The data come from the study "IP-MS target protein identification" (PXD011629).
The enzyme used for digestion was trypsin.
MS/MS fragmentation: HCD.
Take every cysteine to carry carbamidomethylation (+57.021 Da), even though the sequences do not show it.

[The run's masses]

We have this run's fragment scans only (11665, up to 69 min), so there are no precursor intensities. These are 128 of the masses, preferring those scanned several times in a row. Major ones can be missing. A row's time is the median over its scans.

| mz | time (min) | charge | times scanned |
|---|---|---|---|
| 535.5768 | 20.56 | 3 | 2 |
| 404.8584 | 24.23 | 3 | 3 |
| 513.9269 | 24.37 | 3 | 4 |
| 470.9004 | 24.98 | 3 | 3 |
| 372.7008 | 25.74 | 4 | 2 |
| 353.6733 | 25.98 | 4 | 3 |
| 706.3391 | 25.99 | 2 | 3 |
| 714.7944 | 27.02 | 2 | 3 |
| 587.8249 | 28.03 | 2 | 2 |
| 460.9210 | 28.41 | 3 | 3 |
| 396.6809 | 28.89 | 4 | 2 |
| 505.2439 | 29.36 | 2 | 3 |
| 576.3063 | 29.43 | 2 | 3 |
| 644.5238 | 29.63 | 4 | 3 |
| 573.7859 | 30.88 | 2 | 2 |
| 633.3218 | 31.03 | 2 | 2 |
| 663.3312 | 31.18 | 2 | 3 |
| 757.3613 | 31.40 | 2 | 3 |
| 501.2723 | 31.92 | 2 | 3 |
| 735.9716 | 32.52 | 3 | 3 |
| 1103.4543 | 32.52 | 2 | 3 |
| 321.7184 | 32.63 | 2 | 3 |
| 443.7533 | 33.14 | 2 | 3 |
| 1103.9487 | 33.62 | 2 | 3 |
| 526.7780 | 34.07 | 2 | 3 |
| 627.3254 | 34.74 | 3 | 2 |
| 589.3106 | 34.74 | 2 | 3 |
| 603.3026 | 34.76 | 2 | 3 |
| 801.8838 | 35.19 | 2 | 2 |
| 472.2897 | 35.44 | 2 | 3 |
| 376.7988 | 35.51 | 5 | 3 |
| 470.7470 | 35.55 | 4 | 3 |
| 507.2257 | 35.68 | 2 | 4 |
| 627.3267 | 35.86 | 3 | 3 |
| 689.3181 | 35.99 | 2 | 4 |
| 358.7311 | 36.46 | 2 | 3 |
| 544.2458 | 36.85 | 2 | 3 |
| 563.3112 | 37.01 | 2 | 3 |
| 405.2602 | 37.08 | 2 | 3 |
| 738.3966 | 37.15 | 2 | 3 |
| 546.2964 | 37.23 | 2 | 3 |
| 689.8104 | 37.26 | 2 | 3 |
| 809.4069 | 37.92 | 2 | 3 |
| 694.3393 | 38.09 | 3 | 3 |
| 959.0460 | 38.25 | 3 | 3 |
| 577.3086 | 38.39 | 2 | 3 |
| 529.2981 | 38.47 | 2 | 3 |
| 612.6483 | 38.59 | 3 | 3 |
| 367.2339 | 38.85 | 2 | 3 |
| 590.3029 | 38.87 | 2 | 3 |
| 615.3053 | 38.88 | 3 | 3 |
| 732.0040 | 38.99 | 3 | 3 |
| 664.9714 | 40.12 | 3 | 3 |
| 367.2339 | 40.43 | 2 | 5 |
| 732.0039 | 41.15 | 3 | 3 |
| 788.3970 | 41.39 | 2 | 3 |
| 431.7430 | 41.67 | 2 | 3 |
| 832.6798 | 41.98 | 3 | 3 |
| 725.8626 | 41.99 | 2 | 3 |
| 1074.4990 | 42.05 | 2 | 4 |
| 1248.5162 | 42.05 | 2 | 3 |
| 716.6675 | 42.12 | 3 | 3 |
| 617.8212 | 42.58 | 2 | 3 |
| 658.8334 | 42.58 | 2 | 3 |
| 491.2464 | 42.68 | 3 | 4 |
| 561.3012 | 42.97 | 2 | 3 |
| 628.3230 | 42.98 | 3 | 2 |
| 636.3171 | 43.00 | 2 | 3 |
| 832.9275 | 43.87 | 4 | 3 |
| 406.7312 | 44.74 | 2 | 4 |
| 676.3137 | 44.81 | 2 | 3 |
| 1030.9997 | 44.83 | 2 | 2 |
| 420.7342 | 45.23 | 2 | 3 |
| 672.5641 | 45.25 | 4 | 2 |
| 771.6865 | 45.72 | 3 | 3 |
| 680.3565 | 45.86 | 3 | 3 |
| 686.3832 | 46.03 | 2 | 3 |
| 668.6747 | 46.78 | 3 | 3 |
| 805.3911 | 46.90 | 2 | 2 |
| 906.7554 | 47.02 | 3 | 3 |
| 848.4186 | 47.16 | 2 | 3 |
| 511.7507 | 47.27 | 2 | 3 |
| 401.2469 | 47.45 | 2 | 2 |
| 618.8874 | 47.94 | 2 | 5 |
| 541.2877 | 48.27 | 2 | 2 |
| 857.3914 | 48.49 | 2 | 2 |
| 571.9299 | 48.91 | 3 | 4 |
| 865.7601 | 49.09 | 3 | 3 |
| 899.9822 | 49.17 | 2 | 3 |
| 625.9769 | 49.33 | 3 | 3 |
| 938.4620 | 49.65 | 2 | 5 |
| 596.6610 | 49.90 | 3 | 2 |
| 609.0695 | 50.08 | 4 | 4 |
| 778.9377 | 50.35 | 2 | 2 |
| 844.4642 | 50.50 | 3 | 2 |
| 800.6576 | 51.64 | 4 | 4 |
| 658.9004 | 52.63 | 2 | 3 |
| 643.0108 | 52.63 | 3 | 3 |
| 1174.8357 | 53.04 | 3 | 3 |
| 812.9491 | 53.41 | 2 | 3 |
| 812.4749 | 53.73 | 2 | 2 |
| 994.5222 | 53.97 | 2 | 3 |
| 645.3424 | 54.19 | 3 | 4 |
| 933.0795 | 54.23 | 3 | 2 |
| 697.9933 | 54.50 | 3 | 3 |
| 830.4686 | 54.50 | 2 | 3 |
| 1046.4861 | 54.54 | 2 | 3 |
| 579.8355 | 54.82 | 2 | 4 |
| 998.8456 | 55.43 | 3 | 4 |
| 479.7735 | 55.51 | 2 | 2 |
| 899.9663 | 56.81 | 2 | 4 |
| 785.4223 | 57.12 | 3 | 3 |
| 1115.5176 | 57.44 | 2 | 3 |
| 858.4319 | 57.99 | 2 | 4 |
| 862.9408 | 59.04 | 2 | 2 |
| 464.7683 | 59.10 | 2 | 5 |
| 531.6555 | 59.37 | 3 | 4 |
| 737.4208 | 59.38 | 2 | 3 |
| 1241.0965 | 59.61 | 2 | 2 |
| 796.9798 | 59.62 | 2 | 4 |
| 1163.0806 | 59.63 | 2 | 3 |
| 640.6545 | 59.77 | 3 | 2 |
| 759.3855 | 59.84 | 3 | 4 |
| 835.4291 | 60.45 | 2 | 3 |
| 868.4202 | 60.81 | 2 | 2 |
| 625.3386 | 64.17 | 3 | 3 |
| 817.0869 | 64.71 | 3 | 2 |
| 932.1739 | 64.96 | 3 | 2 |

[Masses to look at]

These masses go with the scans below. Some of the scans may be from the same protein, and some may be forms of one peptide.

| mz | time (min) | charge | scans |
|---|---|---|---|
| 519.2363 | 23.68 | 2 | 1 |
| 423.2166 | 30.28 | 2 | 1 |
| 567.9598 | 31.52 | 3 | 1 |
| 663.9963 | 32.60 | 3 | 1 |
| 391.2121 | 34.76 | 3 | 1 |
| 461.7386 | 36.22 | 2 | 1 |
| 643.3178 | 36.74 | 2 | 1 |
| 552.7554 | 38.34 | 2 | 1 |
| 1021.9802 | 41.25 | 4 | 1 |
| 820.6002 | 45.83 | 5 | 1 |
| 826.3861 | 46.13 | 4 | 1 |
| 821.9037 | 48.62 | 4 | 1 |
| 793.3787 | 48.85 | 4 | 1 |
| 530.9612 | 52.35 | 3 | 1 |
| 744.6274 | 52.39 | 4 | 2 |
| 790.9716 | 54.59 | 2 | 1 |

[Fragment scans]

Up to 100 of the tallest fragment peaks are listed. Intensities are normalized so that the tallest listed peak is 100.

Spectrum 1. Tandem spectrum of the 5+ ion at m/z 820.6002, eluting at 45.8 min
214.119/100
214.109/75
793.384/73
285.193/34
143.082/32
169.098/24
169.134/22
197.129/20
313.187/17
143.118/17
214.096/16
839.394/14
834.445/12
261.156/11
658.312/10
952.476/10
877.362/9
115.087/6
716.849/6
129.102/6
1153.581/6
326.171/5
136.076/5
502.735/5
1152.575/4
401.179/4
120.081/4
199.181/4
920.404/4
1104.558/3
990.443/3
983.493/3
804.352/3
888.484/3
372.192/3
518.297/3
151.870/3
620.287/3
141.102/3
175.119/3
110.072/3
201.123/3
Peak annotations: 214.12 is b3, 285.19 is a4, 143.08 is b2, 313.19 is b4, 839.39 is y7, 261.16 is y2, 952.48 is y8, 115.09 is a2, 129.10 is y1-H2O, 326.17 is internal-PVE, 120.08 is Imm-F, 983.49 is y17++, 888.48 is y8-CH4SO, 372.19 is y3-H2O, 518.30 is y4, 110.07 is Imm-H
Proposed sequence: AAAVPVEFQEHHLSEVQNM(ox)ASEEKLEQVLSSM(ox)KENK
Confidence: possible
Could also be: nothing close

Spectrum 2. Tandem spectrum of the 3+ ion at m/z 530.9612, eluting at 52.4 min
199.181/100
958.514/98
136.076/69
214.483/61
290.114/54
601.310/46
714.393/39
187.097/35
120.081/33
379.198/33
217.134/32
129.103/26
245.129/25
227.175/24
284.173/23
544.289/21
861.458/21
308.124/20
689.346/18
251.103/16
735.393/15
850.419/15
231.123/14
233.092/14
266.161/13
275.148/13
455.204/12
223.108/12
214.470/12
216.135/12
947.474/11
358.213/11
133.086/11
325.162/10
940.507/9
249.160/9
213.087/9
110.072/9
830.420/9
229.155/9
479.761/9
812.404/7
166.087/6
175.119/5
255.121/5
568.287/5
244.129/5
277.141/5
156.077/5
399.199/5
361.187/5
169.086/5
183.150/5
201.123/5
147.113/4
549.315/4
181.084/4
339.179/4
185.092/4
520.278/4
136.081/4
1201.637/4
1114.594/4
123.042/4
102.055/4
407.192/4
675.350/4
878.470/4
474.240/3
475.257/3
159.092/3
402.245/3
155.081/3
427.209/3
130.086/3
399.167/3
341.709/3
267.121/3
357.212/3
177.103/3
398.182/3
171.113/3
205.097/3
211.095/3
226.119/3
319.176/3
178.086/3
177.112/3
Peak annotations: 199.18 is a2, 958.51 is y8, 136.08 is Imm-Y, 290.11 is internal-YSG-H2O, 601.31 is y5, 714.39 is y6, 120.08 is Imm-F, 217.13 is internal-PF-CO, 129.10 is y1-H2O, 245.13 is internal-PF, 227.18 is b2, 284.17 is y2, 544.29 is y4, 861.46 is y7, 308.12 is internal-YSG, 251.10 is internal-YS, 233.09 is internal-YS-H2O, 266.16 is y2-H2O, 455.20 is internal-GPYH, 223.11 is internal-YS-CO, 358.21 is internal-PFL, 110.07 is Imm-H, 479.76 is y8++, 244.13 is internal-SGV, 147.11 is y1, 1201.64 is y11, 407.19 is internal-YSGV, 675.35 is internal-PFLGPY, 155.08 is internal-GP, 130.09 is y1-NH3, 398.18 is internal-PYH, 171.11 is internal-LG, 226.12 is internal-SGV-H2O
Proposed sequence: LLYSGVPFLGPYHK
Confidence: confident
Could also be: nothing close
Likely also present: IPDWFLNR [z=2] - 175.12 is y1, 402.25 is y3, 549.32 is y4, 735.39 is y5, 850.42 is y6, 947.47 is y7

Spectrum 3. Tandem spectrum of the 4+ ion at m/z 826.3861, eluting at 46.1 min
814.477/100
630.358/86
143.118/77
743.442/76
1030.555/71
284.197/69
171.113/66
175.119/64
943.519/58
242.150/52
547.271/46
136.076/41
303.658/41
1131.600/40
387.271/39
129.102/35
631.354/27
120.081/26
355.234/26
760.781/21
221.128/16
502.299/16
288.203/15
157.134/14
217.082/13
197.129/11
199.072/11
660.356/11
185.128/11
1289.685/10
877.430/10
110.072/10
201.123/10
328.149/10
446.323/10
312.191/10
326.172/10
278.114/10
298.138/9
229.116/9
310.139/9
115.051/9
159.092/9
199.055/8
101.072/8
Peak annotations: 814.48 is y7, 630.36 is y5, 143.12 is a2, 743.44 is y6, 1030.56 is y9, 284.20 is b3, 171.11 is b2, 175.12 is y1, 943.52 is y8, 242.15 is internal-IQ, 1131.60 is y10, 387.27 is y3, 355.23 is b4, 502.30 is y4, 288.20 is y2, 157.13 is internal-LA-CO, 217.08 is internal-SE, 199.07 is internal-SE-H2O, 185.13 is internal-LA, 110.07 is Imm-H, 326.17 is internal-PDI, 115.05 is internal-GG, 101.07 is Imm-Q
Proposed sequence: AVLASM(ox)DNENM(ox)HTPDIGGQGTTSEAIQDVIR
Confidence: probable
Could also be: nothing close

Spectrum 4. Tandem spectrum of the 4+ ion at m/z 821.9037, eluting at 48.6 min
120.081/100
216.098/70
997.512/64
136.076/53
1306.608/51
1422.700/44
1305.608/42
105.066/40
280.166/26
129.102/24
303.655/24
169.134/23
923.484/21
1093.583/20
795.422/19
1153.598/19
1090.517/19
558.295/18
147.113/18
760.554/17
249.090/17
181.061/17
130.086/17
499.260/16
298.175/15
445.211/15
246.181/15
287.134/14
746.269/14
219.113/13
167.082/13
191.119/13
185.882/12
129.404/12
Peak annotations: 120.08 is Imm-F, 216.10 is b2, 997.51 is y9, 1306.61 is b12 iso1, 1422.70 is y14, 1305.61 is b12, 280.17 is internal-PVT-H2O, 129.10 is y1-H2O, 1153.60 is y11, 558.30 is internal-PVTM(ox)L, 147.11 is y1, 249.09 is internal-TM(ox), 130.09 is y1-NH3, 499.26 is y9++, 298.18 is internal-PVT, 445.21 is internal-PVTM(ox), 246.18 is y2, 287.13 is b3
Proposed sequence: SQAEDVRVEGSFPVTM(ox)LPGDGVGPELM(ox)HAVK
Confidence: probable
Could also be: nothing close

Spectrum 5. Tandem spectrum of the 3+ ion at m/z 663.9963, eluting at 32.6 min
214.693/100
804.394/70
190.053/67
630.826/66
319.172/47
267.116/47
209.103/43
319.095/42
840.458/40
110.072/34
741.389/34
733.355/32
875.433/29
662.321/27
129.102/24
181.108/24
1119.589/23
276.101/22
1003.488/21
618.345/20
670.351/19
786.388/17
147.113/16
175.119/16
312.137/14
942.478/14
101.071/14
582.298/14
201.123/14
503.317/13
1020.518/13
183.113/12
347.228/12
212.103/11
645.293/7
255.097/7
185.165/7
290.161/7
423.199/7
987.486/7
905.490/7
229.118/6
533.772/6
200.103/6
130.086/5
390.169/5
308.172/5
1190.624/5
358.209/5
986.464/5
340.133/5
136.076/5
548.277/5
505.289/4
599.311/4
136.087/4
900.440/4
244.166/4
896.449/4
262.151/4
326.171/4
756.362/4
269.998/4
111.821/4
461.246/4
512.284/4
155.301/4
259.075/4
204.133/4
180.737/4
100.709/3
Peak annotations: 804.39 is y8, 840.46 is b9, 741.39 is b8, 733.36 is y7, 875.43 is y9, 662.32 is y6, 1003.49 is y10, 670.35 is b7, 786.39 is y8-H2O, 175.12 is y1, 101.07 is Imm-Q, 183.11 is b2-NH3, 645.29 is y6-NH3, 987.49 is b10, 986.46 is y10-NH3, 548.28 is y5, 599.31 is b6, 262.15 is y2, 756.36 is b16-H2O++, 461.25 is y4
Proposed sequence: KAQEAAAAVM(ox)QAAANSAQSR
Confidence: confident
Could also be: nothing close

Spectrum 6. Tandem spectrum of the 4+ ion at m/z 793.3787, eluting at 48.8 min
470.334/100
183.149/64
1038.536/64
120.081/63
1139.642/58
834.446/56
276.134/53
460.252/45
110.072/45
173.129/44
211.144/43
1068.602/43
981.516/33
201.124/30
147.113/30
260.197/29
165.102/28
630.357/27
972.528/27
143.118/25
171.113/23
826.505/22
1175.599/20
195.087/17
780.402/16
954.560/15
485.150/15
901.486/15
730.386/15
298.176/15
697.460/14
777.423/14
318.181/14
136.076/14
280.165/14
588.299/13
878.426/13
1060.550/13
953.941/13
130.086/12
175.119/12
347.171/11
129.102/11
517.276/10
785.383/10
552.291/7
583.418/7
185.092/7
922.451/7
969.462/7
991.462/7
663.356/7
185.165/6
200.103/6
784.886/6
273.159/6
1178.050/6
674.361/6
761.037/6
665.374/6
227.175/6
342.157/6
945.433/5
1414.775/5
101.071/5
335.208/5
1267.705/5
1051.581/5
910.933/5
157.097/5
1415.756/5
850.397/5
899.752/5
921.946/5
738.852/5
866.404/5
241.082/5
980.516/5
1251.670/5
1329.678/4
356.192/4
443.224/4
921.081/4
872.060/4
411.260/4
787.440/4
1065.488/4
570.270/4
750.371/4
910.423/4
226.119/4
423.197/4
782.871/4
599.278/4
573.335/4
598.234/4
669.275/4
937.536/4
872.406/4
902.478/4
Peak annotations: 1038.54 is y10, 120.08 is Imm-F, 834.45 is y8, 460.25 is y4, 110.07 is Imm-H, 173.13 is a2, 981.52 is y9, 201.12 is b2, 630.36 is y6, 1175.60 is y11, 298.18 is b3, 777.42 is y7, 318.18 is internal-LFG, 280.17 is b3-H2O, 588.30 is y11++, 878.43 is y18-CH4SO++, 953.94 is y19++, 175.12 is y1, 552.29 is internal-PLFGH, 922.45 is y19-CH4SO++ iso1, 665.37 is internal-PLFGHL, 342.16 is internal-FGH, 945.43 is y19-NH3++, 101.07 is Imm-Q, 910.93 is y18++ iso1, 921.95 is y19-CH4SO++, 738.85 is y14++, 980.52 is b9, 443.22 is y4-NH3, 411.26 is b4, 910.42 is y18++, 423.20 is internal-GHLD, 573.34 is y5
Proposed sequence: ISPLFGHLDM(ox)HSGAQSGPM(ox)HGFGFGLPTSR
Confidence: confident
Could also be: nothing close

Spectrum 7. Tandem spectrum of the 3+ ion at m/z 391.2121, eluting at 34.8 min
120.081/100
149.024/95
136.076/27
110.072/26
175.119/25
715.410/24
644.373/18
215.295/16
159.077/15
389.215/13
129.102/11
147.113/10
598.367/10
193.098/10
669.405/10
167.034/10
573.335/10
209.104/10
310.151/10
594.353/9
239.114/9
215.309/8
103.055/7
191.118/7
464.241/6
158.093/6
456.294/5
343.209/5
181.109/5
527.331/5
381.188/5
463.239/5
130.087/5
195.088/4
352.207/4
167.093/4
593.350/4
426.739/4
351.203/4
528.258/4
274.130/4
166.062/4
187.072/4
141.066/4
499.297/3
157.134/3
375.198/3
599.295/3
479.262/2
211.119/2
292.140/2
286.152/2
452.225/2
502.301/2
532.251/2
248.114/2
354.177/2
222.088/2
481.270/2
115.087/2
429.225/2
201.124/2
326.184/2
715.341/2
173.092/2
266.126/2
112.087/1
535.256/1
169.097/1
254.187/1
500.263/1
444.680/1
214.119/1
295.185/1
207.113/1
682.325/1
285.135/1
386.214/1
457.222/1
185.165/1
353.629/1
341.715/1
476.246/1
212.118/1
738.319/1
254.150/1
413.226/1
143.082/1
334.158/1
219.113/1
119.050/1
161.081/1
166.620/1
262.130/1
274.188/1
Peak annotations: 120.08 is Imm-F, 110.07 is Imm-H, 175.12 is y1, 715.41 is y7, 644.37 is y6, 389.22 is y3, 573.34 is y5, 310.15 is internal-ATH, 191.12 is a2, 158.09 is y1-NH3, 381.19 is internal-ATHA, 426.74 is y8++, 528.26 is b5, 599.30 is b6, 292.14 is internal-ATH-H2O, 502.30 is y4, 429.23 is a4, 112.09 is Imm-R-NH3, 500.26 is a5, 214.12 is internal-AAA, 457.22 is b4, 219.11 is b2, 274.19 is y2
Proposed sequence: FATHAAALS(fo)VR
Confidence: probable
Could also be: nothing close

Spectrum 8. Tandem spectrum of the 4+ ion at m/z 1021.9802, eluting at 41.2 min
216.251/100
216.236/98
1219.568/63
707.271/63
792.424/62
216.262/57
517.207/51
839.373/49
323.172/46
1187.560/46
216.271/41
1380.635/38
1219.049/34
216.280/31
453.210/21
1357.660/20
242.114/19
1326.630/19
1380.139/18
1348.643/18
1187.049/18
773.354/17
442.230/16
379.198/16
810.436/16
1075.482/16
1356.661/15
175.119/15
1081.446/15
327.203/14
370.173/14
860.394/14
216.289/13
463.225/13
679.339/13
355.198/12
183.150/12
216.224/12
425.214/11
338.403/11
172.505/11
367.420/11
Peak annotations: 792.42 is b9-H2O, 517.21 is internal-PGSQM(ox), 323.17 is internal-PPQ, 1380.64 is y26++ iso1, 1219.05 is y23++, 1357.66 is y12 iso1, 242.11 is b3, 1326.63 is b14, 1380.14 is y26++, 773.35 is y6, 442.23 is b5, 810.44 is b9, 1075.48 is y9, 1356.66 is y12, 175.12 is y1, 327.20 is a4, 370.17 is internal-PGSQ, 860.39 is y7, 679.34 is b8-H2O, 355.20 is b4
Proposed sequence: SGPISPASIPGSQM(ox)PPQPPGSQSESSSHPALSQSPM(ox)PQER
Confidence: probable
Could also be: nothing close

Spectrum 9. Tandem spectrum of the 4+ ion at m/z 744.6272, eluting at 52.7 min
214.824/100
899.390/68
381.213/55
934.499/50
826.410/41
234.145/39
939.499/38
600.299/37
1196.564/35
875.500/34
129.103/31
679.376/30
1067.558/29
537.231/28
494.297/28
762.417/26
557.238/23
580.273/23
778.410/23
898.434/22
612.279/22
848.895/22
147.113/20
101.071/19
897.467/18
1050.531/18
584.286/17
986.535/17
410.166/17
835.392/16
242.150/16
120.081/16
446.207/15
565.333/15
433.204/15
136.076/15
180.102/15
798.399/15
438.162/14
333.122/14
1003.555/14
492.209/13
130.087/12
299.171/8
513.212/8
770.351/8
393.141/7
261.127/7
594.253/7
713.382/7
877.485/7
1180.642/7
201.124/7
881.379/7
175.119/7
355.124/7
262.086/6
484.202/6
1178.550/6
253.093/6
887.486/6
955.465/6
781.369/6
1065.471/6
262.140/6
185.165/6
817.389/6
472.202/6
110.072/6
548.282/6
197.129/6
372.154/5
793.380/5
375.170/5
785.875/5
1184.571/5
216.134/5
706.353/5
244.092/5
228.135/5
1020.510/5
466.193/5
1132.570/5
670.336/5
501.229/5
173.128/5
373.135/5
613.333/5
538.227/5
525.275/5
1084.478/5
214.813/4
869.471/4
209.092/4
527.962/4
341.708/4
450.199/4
Peak annotations: 899.39 is b8, 381.21 is y3, 826.41 is y7, 234.15 is y2, 939.50 is y8, 1196.56 is b11, 875.50 is y8-CH4SO, 129.10 is y1-H2O, 679.38 is y6, 1067.56 is y9, 494.30 is y4, 762.42 is y7-CH4SO, 898.43 is b16++, 612.28 is b5, 848.90 is b15++, 147.11 is y1, 101.07 is Imm-Q, 1050.53 is y9-NH3, 584.29 is a5, 835.39 is b8-CH4SO, 242.15 is internal-IQ, 120.08 is Imm-F, 446.21 is internal-LM(ox)NA, 565.33 is y5, 333.12 is internal-M(ox)NA, 1003.56 is y9-CH4SO, 130.09 is y1-NH3, 299.17 is internal-NAI, 513.21 is b4, 770.35 is b7, 261.13 is b2, 1180.64 is y10, 201.12 is internal-SI, 881.38 is b8-H2O, 355.12 is internal-EDQ-H2O, 262.09 is internal-M(ox)N, 1178.55 is b11-H2O, 253.09 is internal-DH, 1065.47 is b10-H2O, 472.20 is internal-EDQV, 110.07 is Imm-H, 548.28 is b5-CH4SO, 197.13 is b2-CH4SO, 375.17 is internal-LM(ox)N, 216.13 is y2-H2O, 706.35 is b7-CH4SO, 244.09 is internal-DQ, 228.14 is internal-QV, 1132.57 is b11-CH4SO, 670.34 is internal-PSIKED, 501.23 is internal-KEDQ, 173.13 is internal-SI-CO, 373.14 is internal-EDQ, 525.28 is y9-H2O++, 450.20 is b8++
Proposed sequence: LM(ox)DHVGTEPSIKEDQVIQLM(ox)NAIFSK
Confidence: confident
Could also be: nothing close

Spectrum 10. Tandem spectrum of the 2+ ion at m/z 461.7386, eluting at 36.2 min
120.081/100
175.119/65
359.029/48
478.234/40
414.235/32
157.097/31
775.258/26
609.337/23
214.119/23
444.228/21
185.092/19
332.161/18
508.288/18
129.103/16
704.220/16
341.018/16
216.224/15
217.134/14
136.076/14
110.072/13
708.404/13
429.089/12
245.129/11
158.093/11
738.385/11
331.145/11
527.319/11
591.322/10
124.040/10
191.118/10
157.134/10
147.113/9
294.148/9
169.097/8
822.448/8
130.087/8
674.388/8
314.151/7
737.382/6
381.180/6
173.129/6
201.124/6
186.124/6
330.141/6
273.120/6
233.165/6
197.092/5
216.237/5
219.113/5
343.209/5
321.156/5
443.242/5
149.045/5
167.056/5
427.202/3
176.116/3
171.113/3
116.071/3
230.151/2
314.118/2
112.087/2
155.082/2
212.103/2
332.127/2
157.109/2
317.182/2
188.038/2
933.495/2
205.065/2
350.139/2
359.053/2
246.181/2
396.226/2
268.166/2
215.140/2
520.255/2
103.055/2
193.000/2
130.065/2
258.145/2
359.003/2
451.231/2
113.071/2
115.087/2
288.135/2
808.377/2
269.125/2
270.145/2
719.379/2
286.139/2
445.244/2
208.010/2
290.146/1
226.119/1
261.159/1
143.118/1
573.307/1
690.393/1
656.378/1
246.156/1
Peak annotations: 120.08 is Imm-F, 478.23 is y4, 414.24 is y4-CH4SO, 157.10 is a2, 185.09 is b2, 332.16 is b3, 129.10 is y1-H2O, 738.39 is y6, 527.32 is y5-CH4SO, 591.32 is y5, 147.11 is y1, 294.15 is y2, 130.09 is y1-NH3, 674.39 is y6-CH4SO, 314.15 is b3-H2O, 381.18 is y3, 230.15 is y2-CH4SO, 314.12 is internal-PSM(ox)-H2O, 332.13 is internal-PSM(ox), 317.18 is y3-CH4SO, 445.24 is b4, 573.31 is y5-H2O
Proposed sequence: SPFLPSM(ox)K
Confidence: confident
Could also be: nothing close

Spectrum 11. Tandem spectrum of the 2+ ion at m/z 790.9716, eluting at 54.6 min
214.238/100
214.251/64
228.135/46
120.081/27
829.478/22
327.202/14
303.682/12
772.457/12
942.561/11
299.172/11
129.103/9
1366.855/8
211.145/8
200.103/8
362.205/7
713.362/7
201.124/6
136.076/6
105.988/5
Peak annotations: 228.14 is b2, 829.48 is y8, 327.20 is b3, 772.46 is y7, 942.56 is y9, 299.17 is internal-QVA, 129.10 is y1-H2O, 362.21 is y3
Proposed sequence: VQVAQILGPLSITNK
Confidence: probable
Could also be: nothing close

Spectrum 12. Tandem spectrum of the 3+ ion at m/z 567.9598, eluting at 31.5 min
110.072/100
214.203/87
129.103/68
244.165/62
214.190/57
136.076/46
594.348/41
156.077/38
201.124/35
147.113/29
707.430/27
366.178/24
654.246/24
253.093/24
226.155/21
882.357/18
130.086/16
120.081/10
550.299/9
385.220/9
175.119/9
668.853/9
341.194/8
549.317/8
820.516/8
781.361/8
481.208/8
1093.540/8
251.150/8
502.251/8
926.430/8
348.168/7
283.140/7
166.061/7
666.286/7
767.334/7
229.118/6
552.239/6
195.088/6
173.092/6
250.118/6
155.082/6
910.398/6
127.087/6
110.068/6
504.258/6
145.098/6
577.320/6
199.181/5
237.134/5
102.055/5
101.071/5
Peak annotations: 110.07 is Imm-H, 129.10 is y1-H2O, 244.17 is y2, 594.35 is y5, 201.12 is a2, 147.11 is y1, 707.43 is y6, 366.18 is b3, 253.09 is internal-HD, 226.16 is y2-H2O, 882.36 is b8, 130.09 is y1-NH3, 668.85 is y12++, 820.52 is y7, 481.21 is b4, 251.15 is internal-LH, 348.17 is b3-H2O, 666.29 is b6, 767.33 is b7, 229.12 is b2, 552.24 is b5, 577.32 is y5-NH3
Proposed sequence: DLHDANTDLIGRHPK
Confidence: confident
Could also be: nothing close

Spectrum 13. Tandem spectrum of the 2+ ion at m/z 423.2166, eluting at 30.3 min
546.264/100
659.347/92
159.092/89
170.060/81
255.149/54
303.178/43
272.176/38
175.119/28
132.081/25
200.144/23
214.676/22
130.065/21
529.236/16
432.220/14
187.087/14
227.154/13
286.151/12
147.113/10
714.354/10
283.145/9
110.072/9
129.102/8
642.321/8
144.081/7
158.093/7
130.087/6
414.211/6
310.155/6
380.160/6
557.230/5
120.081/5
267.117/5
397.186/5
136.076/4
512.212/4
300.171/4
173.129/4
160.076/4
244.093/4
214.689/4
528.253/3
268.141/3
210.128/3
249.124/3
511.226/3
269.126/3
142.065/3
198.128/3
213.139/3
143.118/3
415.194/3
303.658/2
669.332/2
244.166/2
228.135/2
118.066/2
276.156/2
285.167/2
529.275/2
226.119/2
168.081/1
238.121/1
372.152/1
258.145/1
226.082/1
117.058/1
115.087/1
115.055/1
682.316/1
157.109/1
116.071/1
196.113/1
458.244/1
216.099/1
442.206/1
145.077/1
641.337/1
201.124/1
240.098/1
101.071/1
Peak annotations: 546.26 is y5, 659.35 is y6, 159.09 is Imm-W, 303.18 is y2, 272.18 is a2, 175.12 is y1, 529.24 is y5-NH3, 286.15 is y2-NH3, 642.32 is y6-NH3, 158.09 is y1-NH3, 414.21 is prec-H2O++, 397.19 is b3-H2O, 300.17 is b2, 244.09 is internal-DAG, 528.25 is y5-H2O, 415.19 is b3, 285.17 is y2-H2O, 372.15 is internal-DAGQ, 157.11 is y1-H2O, 641.34 is y6-H2O, 101.07 is Imm-Q
Proposed sequence: WLDAGQR
Confidence: likely
Could also be: nothing close

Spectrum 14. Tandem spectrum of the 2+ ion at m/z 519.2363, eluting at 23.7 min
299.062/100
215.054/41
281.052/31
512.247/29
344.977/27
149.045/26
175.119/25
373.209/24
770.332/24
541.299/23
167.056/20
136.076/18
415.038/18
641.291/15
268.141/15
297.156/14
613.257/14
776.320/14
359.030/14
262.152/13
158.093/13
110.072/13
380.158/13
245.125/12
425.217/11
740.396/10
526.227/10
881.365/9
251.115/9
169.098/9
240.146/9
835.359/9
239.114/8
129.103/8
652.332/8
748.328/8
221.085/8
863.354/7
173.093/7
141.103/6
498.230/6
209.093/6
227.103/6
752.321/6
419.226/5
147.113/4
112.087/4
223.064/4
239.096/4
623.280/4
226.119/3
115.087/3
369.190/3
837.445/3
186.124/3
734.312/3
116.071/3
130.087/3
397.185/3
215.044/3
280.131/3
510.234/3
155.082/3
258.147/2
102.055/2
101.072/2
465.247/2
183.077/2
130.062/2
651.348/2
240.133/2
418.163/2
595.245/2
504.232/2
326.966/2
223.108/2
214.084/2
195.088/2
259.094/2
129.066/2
Peak annotations: 512.25 is y4, 175.12 is y1, 770.33 is y6, 136.08 is Imm-Y, 641.29 is y5, 268.14 is b2, 613.26 is b5, 776.32 is b6, 262.15 is y2, 158.09 is y1-NH3, 380.16 is b3-NH3, 245.13 is y2-NH3, 425.22 is y3, 526.23 is b4, 251.12 is b2-NH3, 240.15 is a2, 835.36 is a7, 748.33 is a6, 863.35 is b7, 498.23 is a4, 752.32 is y6-H2O, 112.09 is Imm-R-NH3, 623.28 is y5-H2O, 369.19 is a3, 397.19 is b3, 510.23 is prec-H2O++, 102.06 is Imm-E, 101.07 is Imm-Q, 595.25 is b5-H2O
Proposed sequence: (pyro)-QREESYSR
Confidence: confident
Could also be: nothing close
Likely also present: EAPAQPAPEK [z=2] - 147.11 is y1, 373.21 is y3, 541.30 is y5, 740.40 is y7, 837.45 is y8

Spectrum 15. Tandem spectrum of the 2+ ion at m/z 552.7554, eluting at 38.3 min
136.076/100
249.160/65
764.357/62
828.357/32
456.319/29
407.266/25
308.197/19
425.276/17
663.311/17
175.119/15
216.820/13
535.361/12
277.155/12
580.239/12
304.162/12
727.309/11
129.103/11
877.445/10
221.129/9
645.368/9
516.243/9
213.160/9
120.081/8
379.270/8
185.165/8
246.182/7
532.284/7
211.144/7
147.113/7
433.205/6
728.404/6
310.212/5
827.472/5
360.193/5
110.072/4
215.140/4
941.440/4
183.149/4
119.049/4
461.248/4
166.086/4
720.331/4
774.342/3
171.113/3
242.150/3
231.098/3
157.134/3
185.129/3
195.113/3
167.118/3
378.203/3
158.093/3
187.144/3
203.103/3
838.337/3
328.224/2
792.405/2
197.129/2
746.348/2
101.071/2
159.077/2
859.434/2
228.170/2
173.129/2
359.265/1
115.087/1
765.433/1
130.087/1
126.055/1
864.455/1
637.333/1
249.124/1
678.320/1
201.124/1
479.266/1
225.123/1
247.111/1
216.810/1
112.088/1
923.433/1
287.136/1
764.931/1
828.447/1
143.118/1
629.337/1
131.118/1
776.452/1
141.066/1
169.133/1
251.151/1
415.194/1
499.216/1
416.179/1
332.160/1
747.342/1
Peak annotations: 136.08 is Imm-Y, 249.16 is a2, 764.36 is y6-CH4SO, 828.36 is y6, 663.31 is y5-CH4SO, 175.12 is y1, 277.16 is b2, 580.24 is y4, 304.16 is y2, 727.31 is y5, 877.45 is y7-CH4SO, 221.13 is internal-TF-CO, 516.24 is y4-CH4SO, 120.08 is Imm-F, 433.21 is y3, 360.19 is b3-H2O, 215.14 is internal-LT, 941.44 is y7, 378.20 is b3, 158.09 is y1-NH3, 187.14 is internal-LT-CO, 197.13 is internal-LT-H2O, 249.12 is internal-TF, 112.09 is Imm-R-NH3, 923.43 is y7-H2O, 287.14 is y2-NH3, 415.19 is y3-H2O, 416.18 is y3-NH3
Proposed sequence: YLTFM(ox)EER
Confidence: confident
Could also be: nothing close

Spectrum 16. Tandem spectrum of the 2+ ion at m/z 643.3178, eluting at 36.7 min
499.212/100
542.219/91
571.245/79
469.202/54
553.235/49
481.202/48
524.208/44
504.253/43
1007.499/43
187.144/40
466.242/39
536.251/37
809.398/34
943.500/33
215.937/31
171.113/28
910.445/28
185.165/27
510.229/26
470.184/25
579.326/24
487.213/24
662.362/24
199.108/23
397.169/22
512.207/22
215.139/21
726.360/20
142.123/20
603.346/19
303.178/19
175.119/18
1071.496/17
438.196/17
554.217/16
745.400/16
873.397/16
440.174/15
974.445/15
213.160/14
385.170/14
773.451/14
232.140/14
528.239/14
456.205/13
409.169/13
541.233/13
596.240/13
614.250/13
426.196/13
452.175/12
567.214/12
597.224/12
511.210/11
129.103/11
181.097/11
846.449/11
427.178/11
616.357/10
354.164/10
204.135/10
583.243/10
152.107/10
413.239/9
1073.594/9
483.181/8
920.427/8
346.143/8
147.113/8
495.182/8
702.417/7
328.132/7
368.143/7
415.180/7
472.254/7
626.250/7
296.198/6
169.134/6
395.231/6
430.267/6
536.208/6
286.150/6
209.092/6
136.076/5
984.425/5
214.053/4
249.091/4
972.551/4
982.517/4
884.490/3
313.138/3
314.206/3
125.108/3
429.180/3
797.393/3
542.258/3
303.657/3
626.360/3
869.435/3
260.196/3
Peak annotations: 504.25 is y9-CH4SO++, 1007.50 is y9-CH4SO, 187.14 is a2, 466.24 is y4, 536.25 is y9++, 809.40 is y7-CH4SO, 910.45 is y8-CH4SO, 579.33 is y5, 662.36 is y6-CH4SO, 215.14 is b2, 726.36 is y6, 303.18 is y3, 175.12 is y1, 1071.50 is y9, 873.40 is y7, 974.45 is y8, 232.14 is y2, 413.24 is b4, 395.23 is b4-H2O, 286.15 is y3-NH3, 136.08 is Imm-Y
Proposed sequence: LTPTM(ox)M(ox)LYAGR
Confidence: confident
Could also be: nothing close

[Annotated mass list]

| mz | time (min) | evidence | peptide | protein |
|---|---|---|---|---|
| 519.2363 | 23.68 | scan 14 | (pyro)-QREESYSR | SFPQ |
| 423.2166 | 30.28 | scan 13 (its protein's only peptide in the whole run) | WLDAGQR (uncertain) | RING-type E3 ubiquitin transferase (A0A3L6EI26), if the peptide is right (rests on one peptide) |
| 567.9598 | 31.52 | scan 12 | DLHDANTDLIGRHPK | SLC16A1 |
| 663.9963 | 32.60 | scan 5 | KAQEAAAAVM(ox)QAAANSAQSR | ARID1B |
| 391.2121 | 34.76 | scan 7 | FATHAAALS(fo)VR | SFPQ |
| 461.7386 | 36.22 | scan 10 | SPFLPSM(ox)K | ARID1B |
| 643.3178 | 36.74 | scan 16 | LTPTM(ox)M(ox)LYAGR | BCKDK |
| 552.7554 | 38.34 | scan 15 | YLTFM(ox)EER | ARID1B |
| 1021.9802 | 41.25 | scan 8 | SGPISPASIPGSQM(ox)PPQPPGSQSESSSHPALSQSPM(ox)PQER | ARID1B |
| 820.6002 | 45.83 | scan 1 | AAAVPVEFQEHHLSEVQNM(ox)ASEEKLEQVLSSM(ox)KENK (uncertain) | IDH3B, if the peptide is right |
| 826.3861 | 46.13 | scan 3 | AVLASM(ox)DNENM(ox)HTPDIGGQGTTSEAIQDVIR | IDH3G |
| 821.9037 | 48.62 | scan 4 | SQAEDVRVEGSFPVTM(ox)LPGDGVGPELM(ox)HAVK | IDH3B |
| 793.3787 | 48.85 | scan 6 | ISPLFGHLDM(ox)HSGAQSGPM(ox)HGFGFGLPTSR | BCKDK |
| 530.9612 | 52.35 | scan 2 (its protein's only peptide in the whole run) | LLYSGVPFLGPYHK | ST14 (rests on one peptide) |
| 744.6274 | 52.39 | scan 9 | LM(ox)DHVGTEPSIKEDQVIQLM(ox)NAIFSK | RPN2 |
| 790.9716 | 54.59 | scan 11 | VQVAQILGPLSITNK | UBAC2 |

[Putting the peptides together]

- Scans 5, 8, 10 and 15: 4 peptides of AT-rich interactive domain-containing protein 1B (ARID1B, Q8NFD5, Homo sapiens). These scans cover residues 821-860, 1011-1030, 1146-1153 and 1642-1649 of its 2319 residues.
- Scans 6 and 16: 2 peptides of Branched-chain alpha-ketoacid dehydrogenase kinase (BCKDK, O14874, Homo sapiens). These scans cover residues 70-80 and 345-374 of its 412 residues.
- Scans 7 and 14: 2 peptides of Splicing factor, proline- and glutamine-rich (SFPQ, P23246, Homo sapiens). These scans cover residues 366-376 and 592-599 of its 707 residues.